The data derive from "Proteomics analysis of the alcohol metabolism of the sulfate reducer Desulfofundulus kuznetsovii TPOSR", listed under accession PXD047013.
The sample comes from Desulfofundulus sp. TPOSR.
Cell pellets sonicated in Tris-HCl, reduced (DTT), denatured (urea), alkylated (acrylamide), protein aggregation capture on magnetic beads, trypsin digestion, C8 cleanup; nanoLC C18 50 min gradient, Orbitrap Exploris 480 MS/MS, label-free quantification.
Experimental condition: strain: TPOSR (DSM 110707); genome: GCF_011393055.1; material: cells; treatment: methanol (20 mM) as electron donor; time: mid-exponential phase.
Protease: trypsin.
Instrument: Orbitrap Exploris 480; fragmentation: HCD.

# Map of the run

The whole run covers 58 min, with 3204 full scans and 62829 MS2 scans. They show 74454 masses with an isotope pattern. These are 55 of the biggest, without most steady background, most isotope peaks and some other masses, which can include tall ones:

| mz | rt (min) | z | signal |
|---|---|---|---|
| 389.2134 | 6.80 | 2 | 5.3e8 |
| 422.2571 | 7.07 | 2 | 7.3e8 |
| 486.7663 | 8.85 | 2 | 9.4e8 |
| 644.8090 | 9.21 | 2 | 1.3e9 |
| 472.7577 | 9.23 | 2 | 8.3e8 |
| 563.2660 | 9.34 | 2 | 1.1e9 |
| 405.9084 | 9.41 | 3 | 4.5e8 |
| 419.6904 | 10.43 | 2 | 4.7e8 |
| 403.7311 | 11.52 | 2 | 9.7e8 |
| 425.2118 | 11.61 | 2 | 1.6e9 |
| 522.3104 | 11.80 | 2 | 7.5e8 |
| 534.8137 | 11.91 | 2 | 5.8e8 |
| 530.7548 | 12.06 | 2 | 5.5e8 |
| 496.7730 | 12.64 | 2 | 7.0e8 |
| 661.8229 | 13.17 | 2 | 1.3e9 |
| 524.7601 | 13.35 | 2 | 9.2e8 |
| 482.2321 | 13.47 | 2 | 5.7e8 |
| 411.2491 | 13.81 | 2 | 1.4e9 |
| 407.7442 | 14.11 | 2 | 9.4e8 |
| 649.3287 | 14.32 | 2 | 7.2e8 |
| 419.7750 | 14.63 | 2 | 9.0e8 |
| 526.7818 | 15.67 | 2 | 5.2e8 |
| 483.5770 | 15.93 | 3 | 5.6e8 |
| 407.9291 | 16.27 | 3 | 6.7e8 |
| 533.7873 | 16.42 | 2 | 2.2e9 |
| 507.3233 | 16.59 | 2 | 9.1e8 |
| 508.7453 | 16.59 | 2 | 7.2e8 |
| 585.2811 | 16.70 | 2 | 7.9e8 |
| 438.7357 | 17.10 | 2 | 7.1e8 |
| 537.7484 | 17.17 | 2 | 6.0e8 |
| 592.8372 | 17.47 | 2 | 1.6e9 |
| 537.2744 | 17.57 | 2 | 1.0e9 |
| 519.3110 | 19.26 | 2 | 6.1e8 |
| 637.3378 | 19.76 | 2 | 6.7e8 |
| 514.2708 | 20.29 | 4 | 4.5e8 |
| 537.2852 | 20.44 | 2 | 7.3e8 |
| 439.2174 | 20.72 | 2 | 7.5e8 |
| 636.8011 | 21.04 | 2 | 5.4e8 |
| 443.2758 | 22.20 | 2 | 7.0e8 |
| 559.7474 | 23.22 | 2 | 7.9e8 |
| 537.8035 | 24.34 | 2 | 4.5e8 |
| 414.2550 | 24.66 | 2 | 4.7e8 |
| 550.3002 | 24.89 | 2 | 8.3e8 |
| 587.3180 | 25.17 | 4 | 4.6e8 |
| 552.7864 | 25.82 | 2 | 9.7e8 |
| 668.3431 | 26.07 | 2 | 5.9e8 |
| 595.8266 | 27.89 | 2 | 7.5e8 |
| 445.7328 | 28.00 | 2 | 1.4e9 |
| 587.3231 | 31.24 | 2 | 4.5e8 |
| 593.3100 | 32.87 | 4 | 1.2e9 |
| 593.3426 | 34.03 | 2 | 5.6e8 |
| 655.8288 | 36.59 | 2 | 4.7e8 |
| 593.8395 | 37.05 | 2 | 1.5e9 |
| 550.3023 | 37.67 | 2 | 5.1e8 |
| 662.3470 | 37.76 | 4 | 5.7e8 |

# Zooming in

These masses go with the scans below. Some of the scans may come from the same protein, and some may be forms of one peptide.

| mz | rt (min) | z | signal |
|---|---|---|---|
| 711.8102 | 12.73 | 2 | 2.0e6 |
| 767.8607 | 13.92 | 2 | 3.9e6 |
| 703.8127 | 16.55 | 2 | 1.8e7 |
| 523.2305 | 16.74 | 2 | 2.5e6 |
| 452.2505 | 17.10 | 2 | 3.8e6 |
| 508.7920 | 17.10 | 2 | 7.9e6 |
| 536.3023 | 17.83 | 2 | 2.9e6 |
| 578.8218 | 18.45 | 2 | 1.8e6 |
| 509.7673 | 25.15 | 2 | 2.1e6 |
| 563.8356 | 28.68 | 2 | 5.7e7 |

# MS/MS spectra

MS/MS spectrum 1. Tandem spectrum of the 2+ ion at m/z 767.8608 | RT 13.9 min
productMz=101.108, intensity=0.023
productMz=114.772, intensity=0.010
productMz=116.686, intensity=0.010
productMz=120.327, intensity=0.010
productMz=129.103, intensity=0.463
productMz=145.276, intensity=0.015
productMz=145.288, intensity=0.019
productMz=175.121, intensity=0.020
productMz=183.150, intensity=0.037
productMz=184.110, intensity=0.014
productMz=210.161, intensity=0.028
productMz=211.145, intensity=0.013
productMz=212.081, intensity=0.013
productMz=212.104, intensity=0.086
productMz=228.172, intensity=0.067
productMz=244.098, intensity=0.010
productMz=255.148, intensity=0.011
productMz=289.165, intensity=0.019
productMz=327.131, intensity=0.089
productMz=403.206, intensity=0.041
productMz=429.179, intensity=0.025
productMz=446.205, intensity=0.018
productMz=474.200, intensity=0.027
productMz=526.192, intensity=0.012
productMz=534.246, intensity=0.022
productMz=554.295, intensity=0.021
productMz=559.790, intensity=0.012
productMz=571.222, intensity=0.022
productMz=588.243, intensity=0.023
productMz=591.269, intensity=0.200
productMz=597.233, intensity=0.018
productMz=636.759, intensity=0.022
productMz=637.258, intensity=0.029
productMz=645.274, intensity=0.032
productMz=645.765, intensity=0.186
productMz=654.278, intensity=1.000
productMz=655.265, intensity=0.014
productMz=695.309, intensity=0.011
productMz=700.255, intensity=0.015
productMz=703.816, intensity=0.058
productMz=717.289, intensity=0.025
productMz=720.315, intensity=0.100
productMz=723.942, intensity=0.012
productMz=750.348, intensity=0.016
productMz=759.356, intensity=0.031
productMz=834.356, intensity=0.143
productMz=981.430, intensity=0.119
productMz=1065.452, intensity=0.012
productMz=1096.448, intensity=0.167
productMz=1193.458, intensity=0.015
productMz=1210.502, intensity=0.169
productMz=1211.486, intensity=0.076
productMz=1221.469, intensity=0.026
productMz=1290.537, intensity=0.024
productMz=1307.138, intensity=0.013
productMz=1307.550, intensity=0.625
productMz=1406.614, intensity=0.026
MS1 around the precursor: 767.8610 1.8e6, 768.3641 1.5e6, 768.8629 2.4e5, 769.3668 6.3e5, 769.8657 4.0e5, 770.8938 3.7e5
Interpretation: KVPNDFNEGMNNR (99%)
Ion assignments:
101.11	a1
175.12	y1
184.11	internal PN-CO
210.16	b2-H2O
211.15	b2-NH3
212.10	internal PN
228.17	b2
289.17	y2
327.13	internal PND
403.21	y3
474.20	internal PNDF
534.25	y4
554.30	b5
588.24	internal PNDFN
591.27	y5
597.23	y10-NH3++
645.27	y11-H2O++
645.77	y11-NH3++
654.28	y11++
695.31	y12-NH3++
703.82	y12++
717.29	internal PNDFNE
720.32	y6
759.36	parent-NH3++
834.36	y7
981.43	y8
1096.45	y9
1193.46	y10-NH3
1210.50	y10
1290.54	y11-NH3
1307.55	y11
1406.61	y12

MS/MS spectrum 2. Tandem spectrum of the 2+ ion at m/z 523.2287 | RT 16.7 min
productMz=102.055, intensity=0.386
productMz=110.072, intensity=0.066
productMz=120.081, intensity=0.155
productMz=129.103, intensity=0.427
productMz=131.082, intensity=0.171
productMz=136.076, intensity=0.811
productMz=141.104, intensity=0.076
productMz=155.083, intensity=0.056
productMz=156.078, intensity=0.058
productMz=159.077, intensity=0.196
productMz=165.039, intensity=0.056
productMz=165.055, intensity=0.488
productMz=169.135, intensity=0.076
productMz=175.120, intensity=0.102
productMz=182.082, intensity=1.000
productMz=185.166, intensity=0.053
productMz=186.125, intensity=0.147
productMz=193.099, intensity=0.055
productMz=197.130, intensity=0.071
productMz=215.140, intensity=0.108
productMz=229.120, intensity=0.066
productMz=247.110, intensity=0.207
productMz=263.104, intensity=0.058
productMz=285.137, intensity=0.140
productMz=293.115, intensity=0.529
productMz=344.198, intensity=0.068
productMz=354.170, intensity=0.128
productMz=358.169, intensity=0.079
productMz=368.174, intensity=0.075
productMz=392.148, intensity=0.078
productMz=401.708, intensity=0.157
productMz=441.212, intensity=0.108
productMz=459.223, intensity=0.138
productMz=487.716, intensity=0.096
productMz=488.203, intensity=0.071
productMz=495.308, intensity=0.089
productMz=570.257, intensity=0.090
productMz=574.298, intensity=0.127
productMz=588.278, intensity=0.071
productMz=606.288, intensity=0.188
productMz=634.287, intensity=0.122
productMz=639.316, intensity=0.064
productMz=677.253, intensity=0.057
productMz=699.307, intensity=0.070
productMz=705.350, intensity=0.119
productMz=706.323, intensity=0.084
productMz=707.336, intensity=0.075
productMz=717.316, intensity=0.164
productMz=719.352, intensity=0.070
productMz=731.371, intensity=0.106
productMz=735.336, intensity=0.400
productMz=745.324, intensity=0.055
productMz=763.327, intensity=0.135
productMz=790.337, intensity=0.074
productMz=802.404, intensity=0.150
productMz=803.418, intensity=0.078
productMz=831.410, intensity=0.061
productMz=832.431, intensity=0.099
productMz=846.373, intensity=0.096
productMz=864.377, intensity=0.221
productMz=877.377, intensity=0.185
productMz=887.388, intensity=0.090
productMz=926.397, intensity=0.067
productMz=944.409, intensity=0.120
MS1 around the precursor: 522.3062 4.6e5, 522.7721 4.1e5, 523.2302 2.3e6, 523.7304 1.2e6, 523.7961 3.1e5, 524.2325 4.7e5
Interpretation: TGGKDFEEY (99%)
Ion assignments:
102.06	imm(E)
120.08	imm(F)
131.08	a2
136.08	imm(Y)
159.08	b2
182.08	y1
186.13	internal GK
263.10	internal DF
293.12	y2-H2O
344.20	b4
368.17	b7++
392.15	internal DFE
441.21	b5-H2O
459.22	b5
588.28	b6-H2O
606.29	b6
707.34	a7
717.32	b7-H2O
735.34	b7
846.37	b8-H2O
864.38	b8
887.39	y7
926.40	y8-H2O
944.41	y8

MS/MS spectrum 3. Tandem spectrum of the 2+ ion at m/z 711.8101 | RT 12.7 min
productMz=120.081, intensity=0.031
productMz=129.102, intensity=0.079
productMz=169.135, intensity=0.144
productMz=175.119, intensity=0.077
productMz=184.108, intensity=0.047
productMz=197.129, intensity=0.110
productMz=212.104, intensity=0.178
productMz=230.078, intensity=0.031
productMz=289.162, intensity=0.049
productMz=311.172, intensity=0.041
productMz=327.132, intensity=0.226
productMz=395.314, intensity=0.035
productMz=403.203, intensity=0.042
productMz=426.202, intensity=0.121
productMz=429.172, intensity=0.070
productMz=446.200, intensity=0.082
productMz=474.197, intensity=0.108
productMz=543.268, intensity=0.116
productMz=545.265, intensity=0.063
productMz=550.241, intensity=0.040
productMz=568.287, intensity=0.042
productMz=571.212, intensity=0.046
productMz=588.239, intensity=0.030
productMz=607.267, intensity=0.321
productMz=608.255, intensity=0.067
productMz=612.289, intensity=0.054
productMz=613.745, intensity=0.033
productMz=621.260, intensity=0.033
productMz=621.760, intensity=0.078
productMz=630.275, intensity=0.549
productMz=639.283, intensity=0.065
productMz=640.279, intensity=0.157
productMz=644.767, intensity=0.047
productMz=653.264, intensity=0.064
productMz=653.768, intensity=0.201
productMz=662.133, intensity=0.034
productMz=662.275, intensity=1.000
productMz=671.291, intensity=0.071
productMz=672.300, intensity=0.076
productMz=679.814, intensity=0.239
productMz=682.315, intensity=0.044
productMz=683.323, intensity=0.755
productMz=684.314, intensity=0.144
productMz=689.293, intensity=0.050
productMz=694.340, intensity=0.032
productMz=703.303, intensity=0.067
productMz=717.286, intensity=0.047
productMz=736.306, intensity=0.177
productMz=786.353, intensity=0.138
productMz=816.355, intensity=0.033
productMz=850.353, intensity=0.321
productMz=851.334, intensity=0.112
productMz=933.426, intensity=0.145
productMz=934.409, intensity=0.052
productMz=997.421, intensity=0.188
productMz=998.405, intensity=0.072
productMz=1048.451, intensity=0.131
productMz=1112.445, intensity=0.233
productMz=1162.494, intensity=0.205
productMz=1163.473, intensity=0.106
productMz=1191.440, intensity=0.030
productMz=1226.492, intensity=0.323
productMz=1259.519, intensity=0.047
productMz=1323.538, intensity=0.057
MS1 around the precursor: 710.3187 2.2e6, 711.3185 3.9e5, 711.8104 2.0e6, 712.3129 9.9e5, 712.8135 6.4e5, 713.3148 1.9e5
Compared with scan 1, this peptide measures about 112.10 Da lighter. The peaks in common include that scan's y1, y2 and y3.
Interpretation: VPNDFNEGM[Oxidation]NNR (99%)
Ion assignments:
120.08	imm(F)
169.14	a2
175.12	y1
184.11	internal PN-CO
197.13	b2
212.10	internal PN
230.08	internal ND
289.16	y2
311.17	b3
327.13	internal PND
403.20	y3
426.20	b4
474.20	internal PNDF
543.27	y5-CH4SO
550.24	y4
588.24	internal PNDFN
607.27	y5
613.75	y10++
630.28	y11-CH4SO++
653.26	y11-H2O++
653.77	y11-NH3++
662.28	y11++
679.81	parent-CH4SO++
703.30	parent-NH3++
717.29	internal PNDFNE
736.31	y6
786.35	y7-CH4SO
816.36	b7
850.35	y7
933.43	y8-CH4SO
997.42	y8
1048.45	y9-CH4SO
1112.45	y9
1162.49	y10-CH4SO
1226.49	y10
1323.54	y11

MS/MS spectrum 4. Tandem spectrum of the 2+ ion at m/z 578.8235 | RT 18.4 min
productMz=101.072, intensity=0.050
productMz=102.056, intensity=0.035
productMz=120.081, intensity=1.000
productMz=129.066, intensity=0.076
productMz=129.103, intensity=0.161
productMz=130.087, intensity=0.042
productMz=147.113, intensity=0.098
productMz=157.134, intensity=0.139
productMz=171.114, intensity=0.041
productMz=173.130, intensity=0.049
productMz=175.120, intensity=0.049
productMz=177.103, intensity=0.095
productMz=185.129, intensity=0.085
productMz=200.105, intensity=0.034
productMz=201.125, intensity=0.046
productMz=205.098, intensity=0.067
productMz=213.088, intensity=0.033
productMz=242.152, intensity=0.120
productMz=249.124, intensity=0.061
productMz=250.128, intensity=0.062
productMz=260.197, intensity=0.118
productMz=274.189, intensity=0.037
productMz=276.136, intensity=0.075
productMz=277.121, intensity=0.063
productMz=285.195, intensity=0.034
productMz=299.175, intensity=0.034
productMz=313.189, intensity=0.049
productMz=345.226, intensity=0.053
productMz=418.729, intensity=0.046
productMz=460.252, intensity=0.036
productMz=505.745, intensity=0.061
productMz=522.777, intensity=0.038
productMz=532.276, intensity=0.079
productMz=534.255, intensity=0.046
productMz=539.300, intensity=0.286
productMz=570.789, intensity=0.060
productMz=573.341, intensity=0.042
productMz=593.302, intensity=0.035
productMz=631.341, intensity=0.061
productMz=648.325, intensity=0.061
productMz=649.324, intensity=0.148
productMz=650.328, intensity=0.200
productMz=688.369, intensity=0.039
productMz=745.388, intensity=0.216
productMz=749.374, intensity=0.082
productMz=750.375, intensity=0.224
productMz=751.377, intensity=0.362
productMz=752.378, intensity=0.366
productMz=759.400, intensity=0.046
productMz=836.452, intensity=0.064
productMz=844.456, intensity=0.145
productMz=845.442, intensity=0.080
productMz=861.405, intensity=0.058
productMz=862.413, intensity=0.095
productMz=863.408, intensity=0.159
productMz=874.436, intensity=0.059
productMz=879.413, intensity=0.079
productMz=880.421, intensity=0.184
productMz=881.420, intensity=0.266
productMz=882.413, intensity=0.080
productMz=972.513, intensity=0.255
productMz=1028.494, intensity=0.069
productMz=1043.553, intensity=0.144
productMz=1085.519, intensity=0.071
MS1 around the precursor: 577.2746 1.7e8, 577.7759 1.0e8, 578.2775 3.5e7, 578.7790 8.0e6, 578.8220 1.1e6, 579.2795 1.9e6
Interpretation: IAGAVNVEEVR (99%)
Ion assignments:
102.06	imm(E)
157.13	a2
175.12	y1
185.13	b2
242.15	b3
274.19	y2
285.20	a4
313.19	b4
532.28	y4
631.34	y5
745.39	y6
844.46	y7
972.51	y9
1043.55	y10

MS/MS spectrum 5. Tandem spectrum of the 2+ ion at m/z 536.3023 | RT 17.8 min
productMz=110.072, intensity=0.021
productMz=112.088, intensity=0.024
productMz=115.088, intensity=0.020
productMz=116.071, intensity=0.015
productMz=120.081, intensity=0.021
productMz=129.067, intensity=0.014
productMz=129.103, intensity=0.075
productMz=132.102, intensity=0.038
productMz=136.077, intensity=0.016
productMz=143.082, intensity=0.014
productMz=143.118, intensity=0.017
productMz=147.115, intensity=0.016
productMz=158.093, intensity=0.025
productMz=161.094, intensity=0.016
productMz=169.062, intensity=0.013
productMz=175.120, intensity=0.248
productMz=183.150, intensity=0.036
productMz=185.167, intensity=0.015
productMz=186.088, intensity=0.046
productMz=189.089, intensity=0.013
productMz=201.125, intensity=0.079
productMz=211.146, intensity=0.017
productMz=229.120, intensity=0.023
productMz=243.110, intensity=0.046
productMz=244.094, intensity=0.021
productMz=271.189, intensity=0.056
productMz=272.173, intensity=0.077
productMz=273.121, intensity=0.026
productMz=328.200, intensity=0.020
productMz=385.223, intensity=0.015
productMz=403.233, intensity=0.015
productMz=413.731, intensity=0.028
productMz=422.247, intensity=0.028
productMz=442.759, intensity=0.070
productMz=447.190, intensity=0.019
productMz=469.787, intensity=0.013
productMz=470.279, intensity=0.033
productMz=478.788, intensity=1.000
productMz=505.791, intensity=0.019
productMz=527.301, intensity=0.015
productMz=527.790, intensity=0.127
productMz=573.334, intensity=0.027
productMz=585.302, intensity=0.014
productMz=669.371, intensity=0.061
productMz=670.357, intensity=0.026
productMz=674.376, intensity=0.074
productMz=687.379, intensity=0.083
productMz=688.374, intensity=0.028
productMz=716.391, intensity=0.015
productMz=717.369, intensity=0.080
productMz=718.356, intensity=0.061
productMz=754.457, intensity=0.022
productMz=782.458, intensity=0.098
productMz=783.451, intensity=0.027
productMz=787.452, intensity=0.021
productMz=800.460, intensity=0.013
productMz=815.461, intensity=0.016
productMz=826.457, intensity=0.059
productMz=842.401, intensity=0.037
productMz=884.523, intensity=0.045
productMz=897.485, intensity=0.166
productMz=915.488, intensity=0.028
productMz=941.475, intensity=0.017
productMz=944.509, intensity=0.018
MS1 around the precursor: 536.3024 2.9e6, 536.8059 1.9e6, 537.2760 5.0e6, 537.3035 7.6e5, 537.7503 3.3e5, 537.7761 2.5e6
Interpretation: DIRNGLIDR (99%)
Ion assignments:
112.09	imm(R-NH3)
158.09	y1-NH3
175.12	y1
201.13	a2
229.12	b2
273.12	y2-NH3
385.22	b3
403.23	y3
413.73	y7-NH3++
422.25	y7++
469.79	y8-H2O++
470.28	y8-NH3++
478.79	y8++
527.30	parent-H2O++
527.79	parent-NH3++
573.33	y5
669.37	b6
670.36	y6-NH3
687.38	y6
754.46	a7
782.46	b7
826.46	y7-NH3
897.49	b8

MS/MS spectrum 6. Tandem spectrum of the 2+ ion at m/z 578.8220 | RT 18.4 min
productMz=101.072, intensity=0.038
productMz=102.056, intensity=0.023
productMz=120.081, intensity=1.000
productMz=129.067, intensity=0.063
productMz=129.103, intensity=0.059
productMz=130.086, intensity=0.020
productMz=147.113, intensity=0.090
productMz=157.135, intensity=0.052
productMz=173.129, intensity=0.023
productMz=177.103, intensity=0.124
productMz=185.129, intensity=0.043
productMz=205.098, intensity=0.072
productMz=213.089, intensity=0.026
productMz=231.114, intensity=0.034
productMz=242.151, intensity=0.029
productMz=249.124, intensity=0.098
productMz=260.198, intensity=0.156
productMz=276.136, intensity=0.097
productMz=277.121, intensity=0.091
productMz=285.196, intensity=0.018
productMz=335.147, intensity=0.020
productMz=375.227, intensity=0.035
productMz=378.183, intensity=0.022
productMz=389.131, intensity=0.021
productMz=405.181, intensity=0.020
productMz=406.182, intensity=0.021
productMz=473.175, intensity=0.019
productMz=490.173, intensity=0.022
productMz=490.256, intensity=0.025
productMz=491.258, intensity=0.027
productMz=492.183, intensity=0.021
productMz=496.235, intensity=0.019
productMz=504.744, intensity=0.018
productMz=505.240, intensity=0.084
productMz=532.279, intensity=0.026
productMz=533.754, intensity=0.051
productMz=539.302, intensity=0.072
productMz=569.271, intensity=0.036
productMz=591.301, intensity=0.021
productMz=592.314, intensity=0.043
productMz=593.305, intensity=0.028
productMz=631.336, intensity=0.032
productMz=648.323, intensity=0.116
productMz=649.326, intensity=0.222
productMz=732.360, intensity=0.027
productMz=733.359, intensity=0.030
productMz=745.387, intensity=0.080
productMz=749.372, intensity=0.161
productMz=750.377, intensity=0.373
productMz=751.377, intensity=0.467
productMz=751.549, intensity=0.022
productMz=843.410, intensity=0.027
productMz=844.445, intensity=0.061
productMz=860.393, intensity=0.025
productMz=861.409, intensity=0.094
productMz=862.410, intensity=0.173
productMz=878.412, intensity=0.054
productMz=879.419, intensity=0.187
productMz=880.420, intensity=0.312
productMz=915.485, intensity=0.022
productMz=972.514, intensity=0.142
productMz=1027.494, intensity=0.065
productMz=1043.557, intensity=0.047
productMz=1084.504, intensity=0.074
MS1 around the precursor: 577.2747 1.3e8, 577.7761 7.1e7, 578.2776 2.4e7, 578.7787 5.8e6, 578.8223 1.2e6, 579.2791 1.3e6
The same precursor as scan 4 and at about the same time. Shared peaks include that scan's b2, b3, y4, y5, y6, y7, y9 and y10.
Interpretation: IAGAVNVEEVR (90%)
Ion assignments:
102.06	imm(E)
157.14	a2
185.13	b2
242.15	b3
532.28	y4
631.34	y5
745.39	y6
844.45	y7
915.49	y8
972.51	y9
1043.56	y10

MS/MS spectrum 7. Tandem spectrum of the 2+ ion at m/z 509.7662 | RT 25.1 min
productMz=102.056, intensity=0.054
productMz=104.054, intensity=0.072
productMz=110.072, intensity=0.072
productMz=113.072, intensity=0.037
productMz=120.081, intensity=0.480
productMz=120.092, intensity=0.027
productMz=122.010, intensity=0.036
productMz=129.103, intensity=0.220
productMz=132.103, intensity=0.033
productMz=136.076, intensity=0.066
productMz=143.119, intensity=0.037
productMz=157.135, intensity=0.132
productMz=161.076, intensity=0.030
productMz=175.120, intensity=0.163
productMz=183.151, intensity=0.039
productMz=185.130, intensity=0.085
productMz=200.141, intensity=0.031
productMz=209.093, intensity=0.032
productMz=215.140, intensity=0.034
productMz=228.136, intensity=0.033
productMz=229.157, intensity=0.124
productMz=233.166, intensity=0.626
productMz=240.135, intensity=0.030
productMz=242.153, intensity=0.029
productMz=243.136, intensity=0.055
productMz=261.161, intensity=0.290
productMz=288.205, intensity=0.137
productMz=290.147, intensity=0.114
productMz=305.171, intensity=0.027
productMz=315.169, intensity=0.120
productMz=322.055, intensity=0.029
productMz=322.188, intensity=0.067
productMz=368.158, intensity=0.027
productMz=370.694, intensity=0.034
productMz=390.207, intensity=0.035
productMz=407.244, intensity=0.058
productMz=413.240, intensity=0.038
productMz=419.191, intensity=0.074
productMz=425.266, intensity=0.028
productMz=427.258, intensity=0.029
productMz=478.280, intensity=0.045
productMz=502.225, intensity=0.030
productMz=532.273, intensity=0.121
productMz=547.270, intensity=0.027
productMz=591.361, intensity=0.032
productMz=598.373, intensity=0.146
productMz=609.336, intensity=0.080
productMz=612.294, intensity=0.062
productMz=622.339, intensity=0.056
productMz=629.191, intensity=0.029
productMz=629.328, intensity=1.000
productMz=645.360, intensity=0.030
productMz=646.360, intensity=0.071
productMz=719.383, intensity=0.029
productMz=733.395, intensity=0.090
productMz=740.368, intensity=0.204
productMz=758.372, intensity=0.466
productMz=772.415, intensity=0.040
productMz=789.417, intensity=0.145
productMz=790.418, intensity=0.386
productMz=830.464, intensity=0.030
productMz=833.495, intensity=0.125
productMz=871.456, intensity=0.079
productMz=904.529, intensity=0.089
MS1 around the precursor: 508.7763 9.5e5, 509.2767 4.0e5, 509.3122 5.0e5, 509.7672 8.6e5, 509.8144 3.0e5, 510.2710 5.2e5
Interpretation: FLEPLEDR (99%)
Ion assignments:
102.06	imm(E)
120.08	imm(F)
175.12	y1
215.14	internal LE-CO
233.17	a2
243.14	internal LE
261.16	b2
290.15	y2
315.17	y5++
390.21	b3
419.19	y3
532.27	y4
629.33	y5
758.37	y6
871.46	y7

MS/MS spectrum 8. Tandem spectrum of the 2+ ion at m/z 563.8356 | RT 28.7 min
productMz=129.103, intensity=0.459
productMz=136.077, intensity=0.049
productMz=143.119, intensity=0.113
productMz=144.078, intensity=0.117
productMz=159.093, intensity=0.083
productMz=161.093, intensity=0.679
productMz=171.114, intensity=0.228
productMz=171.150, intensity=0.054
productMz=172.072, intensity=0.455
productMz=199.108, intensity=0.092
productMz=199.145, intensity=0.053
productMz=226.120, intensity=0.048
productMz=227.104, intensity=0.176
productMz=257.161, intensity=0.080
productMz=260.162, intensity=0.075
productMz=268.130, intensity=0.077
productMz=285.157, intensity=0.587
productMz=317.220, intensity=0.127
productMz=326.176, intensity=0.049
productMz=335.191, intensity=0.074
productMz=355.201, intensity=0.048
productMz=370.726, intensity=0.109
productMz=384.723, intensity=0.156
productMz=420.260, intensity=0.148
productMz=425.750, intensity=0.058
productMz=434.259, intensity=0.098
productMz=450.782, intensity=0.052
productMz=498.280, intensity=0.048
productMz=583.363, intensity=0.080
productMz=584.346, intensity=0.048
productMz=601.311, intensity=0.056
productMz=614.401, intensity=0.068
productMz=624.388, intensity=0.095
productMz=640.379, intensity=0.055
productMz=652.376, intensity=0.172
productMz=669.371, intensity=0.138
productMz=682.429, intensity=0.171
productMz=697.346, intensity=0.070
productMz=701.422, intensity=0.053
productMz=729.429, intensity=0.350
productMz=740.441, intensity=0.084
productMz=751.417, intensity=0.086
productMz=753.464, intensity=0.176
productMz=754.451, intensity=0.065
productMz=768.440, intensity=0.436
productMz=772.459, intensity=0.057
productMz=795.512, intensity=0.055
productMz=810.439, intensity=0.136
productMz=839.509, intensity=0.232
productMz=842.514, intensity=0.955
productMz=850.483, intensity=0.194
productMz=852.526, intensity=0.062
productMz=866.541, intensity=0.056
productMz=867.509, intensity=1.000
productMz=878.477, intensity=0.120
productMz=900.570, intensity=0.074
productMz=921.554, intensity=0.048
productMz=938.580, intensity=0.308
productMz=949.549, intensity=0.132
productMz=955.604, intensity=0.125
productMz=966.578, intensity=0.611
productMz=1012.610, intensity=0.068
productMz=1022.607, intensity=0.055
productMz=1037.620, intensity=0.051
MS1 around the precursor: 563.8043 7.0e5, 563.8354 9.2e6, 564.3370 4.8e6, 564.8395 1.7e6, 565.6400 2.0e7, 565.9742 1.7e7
Interpretation: NGLIDRVVVAA (99%)
Ion assignments:
143.12	internal GL-CO
144.08	a2
161.09	y2
171.11	internal GL
171.15	internal VV-CO
172.07	b2
199.15	internal VV
257.16	a3
260.16	y3
268.13	b3-NH3
285.16	b3
335.19	b6++
384.72	b7++
425.75	b8-NH3++
434.26	b8++
614.40	y6
669.37	b6
729.43	y7
740.44	a7
751.42	b7-NH3
768.44	b7
839.51	a8
842.51	y8
850.48	b8-NH3
867.51	b8
938.58	y9-NH3
949.55	b9-NH3
955.60	y9
966.58	b9
1037.62	b10

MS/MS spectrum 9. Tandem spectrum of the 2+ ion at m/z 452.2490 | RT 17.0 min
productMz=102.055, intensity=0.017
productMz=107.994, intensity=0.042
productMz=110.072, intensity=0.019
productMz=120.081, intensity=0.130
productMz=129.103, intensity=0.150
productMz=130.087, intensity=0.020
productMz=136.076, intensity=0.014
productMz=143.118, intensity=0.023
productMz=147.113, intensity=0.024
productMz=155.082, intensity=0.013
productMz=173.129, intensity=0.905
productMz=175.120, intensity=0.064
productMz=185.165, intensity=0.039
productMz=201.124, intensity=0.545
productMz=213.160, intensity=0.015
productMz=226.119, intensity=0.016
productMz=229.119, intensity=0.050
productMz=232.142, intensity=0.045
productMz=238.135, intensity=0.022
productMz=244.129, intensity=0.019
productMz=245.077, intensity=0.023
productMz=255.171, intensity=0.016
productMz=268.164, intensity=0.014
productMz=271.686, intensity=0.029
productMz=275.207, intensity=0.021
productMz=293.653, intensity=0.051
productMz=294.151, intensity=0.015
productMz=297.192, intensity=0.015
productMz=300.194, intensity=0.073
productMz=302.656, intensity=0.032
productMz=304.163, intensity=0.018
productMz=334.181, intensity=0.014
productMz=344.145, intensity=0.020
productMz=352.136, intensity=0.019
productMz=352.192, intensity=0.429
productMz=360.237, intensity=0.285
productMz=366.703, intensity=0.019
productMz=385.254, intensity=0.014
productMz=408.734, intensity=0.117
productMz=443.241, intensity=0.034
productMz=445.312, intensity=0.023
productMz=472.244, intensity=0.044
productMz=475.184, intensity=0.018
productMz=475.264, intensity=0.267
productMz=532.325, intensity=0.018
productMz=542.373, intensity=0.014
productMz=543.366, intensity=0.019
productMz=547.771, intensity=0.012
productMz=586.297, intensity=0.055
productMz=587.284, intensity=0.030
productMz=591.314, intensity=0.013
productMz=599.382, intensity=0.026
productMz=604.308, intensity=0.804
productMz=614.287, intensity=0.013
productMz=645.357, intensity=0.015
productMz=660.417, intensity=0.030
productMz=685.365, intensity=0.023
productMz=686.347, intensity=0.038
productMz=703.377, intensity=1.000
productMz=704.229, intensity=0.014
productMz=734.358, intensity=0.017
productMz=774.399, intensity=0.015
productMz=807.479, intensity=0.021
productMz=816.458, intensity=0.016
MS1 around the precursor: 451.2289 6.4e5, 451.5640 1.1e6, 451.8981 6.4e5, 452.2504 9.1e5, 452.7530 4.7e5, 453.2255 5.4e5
Interpretation: SLVEDKGR (99%)
Ion assignments:
102.06	imm(E)
173.13	a2
175.12	y1
185.17	internal LV-CO
201.12	b2
213.16	internal LV
229.12	internal VE
232.14	y2
238.14	y4++
244.13	internal DK
245.08	internal ED
293.65	y5-H2O++
300.19	b3
302.66	y5++
344.15	internal VED
352.19	y6++
360.24	y3
408.73	y7++
443.24	parent-H2O++
472.24	internal VEDK
475.26	y4
586.30	y5-H2O
587.28	y5-NH3
604.31	y5
685.37	y6-H2O
686.35	y6-NH3
703.38	y6
816.46	y7

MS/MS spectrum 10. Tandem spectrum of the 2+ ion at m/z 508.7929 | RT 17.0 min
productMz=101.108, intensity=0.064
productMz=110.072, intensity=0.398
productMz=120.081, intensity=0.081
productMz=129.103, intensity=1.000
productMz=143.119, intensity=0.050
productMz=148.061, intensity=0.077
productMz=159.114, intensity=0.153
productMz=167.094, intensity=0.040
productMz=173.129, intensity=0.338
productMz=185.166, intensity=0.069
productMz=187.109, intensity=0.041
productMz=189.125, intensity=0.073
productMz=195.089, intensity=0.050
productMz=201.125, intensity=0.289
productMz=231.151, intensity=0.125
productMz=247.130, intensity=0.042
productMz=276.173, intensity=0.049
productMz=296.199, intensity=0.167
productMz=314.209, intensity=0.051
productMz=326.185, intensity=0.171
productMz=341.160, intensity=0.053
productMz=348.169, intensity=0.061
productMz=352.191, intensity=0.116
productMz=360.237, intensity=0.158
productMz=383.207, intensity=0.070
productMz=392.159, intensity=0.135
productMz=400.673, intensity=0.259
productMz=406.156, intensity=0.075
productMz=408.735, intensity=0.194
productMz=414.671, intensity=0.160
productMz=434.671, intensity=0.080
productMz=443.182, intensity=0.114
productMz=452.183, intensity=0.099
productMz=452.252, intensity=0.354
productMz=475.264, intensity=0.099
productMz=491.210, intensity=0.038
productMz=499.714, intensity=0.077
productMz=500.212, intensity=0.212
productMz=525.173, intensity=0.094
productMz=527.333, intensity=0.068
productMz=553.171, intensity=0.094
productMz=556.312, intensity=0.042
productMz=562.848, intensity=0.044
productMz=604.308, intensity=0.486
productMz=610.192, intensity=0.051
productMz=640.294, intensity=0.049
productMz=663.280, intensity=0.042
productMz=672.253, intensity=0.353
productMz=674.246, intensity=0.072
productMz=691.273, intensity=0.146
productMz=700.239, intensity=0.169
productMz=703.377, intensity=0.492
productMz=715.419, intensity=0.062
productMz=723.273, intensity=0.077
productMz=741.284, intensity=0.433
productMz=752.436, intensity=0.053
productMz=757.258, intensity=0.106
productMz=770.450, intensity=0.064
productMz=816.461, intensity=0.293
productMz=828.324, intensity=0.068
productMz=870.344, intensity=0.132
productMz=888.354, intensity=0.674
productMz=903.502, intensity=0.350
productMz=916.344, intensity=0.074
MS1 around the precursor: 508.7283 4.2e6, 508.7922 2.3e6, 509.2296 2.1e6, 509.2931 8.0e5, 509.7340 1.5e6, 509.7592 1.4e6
Compared with scan 9, this peptide measures about 113.09 Da heavier. The two peak together, so the shorter may have broken off the longer in the ion source. The peaks in common include scan 9's y3, y4, y5, y6, y6++, y7 and y7++. Moved by the same mass: scan 9's b2 to 314.21 (b3 here).
Interpretation: ISLVEDKGR (99%)
Ion assignments:
101.11	imm(K)
173.13	a2
201.13	b2
296.20	b3-H2O
314.21	b3
352.19	y6++
360.24	y3
408.74	y7++
452.25	y8++
475.26	y4
604.31	y5
703.38	y6
816.46	y7
903.50	y8

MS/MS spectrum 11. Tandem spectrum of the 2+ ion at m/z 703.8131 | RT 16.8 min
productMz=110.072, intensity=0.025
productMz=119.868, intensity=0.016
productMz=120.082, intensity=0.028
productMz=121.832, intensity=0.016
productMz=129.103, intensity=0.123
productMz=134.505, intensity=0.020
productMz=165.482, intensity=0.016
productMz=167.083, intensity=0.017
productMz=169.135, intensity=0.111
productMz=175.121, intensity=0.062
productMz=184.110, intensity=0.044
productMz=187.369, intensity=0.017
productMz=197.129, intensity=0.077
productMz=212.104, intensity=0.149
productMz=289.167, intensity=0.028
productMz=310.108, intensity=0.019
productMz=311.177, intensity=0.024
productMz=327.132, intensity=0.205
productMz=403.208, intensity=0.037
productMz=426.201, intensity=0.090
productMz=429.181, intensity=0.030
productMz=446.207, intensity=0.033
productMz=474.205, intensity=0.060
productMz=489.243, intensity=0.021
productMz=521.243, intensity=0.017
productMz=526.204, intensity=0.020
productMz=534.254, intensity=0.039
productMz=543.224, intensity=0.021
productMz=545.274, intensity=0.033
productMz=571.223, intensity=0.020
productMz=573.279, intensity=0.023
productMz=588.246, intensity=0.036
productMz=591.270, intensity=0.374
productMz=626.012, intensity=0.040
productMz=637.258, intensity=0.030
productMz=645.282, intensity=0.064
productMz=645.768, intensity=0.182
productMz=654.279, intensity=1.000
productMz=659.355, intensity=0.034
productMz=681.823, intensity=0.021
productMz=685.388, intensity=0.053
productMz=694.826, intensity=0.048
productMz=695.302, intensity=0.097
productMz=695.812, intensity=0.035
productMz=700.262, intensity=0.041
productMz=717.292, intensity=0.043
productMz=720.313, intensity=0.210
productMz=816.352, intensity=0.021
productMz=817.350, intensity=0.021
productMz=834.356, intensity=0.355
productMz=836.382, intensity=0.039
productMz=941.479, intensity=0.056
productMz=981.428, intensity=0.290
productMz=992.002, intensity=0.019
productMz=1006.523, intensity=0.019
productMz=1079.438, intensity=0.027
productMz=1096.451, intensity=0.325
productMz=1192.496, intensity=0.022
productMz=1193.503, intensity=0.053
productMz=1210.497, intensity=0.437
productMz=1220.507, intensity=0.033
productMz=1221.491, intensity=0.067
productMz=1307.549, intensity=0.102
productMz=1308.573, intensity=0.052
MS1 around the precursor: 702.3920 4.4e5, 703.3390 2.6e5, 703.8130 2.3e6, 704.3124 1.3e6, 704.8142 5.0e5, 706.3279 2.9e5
Relative to scan 3, this peptide measures about 15.99 Da lighter. Shared peaks include scan 3's b2, b3, b4, b7, y1, y2 and y3. Moved by the same mass: scan 3's y4 to 534.25, y5 to 591.27, y6 to 720.31, y7 to 834.36, y8 to 981.43.
Interpretation: VPNDFNEGMNNR (99%)
Ion assignments:
120.08	imm(F)
169.14	a2
175.12	y1
184.11	internal PN-CO
197.13	b2
212.10	internal PN
289.17	y2
311.18	b3
327.13	internal PND
403.21	y3
426.20	b4
534.25	y4
545.27	a5
573.28	b5
588.25	internal PNDFN
591.27	y5
645.28	y11-H2O++
645.77	y11-NH3++
654.28	y11++
695.30	parent-NH3++
717.29	internal PNDFNE
720.31	y6
816.35	b7
817.35	b7 isotope
834.36	y7
981.43	y8
1079.44	y9-NH3
1096.45	y9
1192.50	y10-H2O
1210.50	y10
1307.55	y11

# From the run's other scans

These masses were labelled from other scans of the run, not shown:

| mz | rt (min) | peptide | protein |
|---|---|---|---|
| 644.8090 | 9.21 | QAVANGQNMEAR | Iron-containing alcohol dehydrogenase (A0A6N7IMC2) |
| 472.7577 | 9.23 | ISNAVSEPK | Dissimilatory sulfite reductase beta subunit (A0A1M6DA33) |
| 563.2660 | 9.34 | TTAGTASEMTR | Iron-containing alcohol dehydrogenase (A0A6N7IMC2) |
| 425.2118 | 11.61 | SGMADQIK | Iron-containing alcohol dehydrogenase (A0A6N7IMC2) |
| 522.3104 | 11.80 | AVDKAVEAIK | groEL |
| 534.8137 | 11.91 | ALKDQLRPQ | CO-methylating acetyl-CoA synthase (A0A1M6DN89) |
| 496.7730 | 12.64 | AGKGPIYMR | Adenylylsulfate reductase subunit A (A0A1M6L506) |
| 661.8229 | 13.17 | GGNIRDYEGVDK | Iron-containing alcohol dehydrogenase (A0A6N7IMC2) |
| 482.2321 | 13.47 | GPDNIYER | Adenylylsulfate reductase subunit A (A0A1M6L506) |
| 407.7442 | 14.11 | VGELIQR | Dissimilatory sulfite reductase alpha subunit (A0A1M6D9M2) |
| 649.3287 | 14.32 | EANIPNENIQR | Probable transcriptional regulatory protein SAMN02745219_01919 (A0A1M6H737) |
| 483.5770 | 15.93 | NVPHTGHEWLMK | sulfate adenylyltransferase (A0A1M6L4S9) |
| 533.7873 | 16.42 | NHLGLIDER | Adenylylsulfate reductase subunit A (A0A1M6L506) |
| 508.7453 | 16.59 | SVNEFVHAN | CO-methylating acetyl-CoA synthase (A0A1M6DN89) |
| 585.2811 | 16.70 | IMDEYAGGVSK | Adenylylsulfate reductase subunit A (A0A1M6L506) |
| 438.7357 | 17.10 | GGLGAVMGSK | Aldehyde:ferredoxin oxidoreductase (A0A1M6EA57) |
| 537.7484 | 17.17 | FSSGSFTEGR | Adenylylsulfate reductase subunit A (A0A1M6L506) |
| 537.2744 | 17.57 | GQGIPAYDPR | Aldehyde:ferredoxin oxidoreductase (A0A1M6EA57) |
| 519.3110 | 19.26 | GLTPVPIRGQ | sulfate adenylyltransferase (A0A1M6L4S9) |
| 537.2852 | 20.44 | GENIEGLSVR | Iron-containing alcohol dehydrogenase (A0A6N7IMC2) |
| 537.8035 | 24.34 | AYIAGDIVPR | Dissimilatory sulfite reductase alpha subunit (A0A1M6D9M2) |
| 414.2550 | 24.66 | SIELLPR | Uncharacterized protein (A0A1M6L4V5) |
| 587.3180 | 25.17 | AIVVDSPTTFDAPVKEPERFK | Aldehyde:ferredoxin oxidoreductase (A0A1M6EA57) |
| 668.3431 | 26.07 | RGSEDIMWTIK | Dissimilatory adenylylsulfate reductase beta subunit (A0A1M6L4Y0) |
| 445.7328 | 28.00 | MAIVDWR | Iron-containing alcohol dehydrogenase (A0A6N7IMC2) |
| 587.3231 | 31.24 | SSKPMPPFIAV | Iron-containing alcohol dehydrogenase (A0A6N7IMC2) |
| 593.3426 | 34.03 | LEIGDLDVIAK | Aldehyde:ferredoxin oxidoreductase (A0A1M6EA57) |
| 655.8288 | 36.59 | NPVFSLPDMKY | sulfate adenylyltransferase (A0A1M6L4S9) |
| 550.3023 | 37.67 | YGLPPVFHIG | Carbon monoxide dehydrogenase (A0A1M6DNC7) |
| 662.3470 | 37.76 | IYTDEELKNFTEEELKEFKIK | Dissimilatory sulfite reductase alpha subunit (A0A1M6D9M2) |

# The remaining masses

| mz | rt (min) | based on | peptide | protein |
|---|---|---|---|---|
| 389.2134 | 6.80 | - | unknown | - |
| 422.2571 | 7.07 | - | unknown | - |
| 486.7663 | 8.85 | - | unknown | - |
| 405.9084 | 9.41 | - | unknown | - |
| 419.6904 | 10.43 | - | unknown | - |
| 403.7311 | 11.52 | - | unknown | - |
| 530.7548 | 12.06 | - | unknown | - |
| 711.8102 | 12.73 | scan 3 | VPNDFNEGM[Oxidation]NNR | 4Fe-4S dicluster domain-containing protein (A0A6N7ISM0) |
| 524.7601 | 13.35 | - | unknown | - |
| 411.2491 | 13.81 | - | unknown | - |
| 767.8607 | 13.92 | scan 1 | KVPNDFNEGMNNR | 4Fe-4S dicluster domain-containing protein (A0A6N7ISM0) |
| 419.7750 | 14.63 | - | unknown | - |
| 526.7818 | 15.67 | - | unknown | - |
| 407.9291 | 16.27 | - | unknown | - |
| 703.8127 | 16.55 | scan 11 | VPNDFNEGMNNR | 4Fe-4S dicluster domain-containing protein (A0A6N7ISM0) |
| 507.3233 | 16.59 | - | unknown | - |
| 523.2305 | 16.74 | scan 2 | TGGKDFEEY | a variant or close relative of 4Fe-4S dicluster domain-containing protein (A0A6N7ISM0) |
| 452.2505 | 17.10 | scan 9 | SLVEDKGR | a variant or close relative of 4Fe-4S dicluster domain-containing protein (A0A6N7ISM0) |
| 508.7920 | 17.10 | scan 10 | ISLVEDKGR | a variant or close relative of 4Fe-4S dicluster domain-containing protein (A0A6N7ISM0) |
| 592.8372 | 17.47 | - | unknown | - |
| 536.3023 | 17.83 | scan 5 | DIRNGLIDR | 4Fe-4S dicluster domain-containing protein (A0A6N7ISM0) |
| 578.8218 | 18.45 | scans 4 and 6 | IAGAVNVEEVR | 4Fe-4S dicluster domain-containing protein (A0A6N7ISM0) |
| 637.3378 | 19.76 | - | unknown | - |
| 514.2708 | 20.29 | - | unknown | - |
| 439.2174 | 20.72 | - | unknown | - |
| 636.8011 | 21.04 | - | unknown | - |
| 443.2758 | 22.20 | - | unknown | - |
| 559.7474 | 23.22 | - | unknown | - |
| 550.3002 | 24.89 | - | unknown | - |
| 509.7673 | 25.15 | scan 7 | FLEPLEDR | a variant or close relative of 4Fe-4S dicluster domain-containing protein (A0A6N7ISM0) |
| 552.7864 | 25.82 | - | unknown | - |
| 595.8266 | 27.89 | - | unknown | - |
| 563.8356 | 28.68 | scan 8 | NGLIDRVVVAA | 4Fe-4S dicluster domain-containing protein (A0A6N7ISM0) |
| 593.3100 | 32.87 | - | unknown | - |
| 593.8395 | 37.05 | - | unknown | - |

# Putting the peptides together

- Scans 1, 2, 3, 4, 5, 6, 7, 8, 9, 10 and 11: 9 peptides of 4Fe-4S dicluster domain-containing protein (GFC01_12465, A0A6N7ISM0, Desulfofundulus thermobenzoicus) or of its close relatives.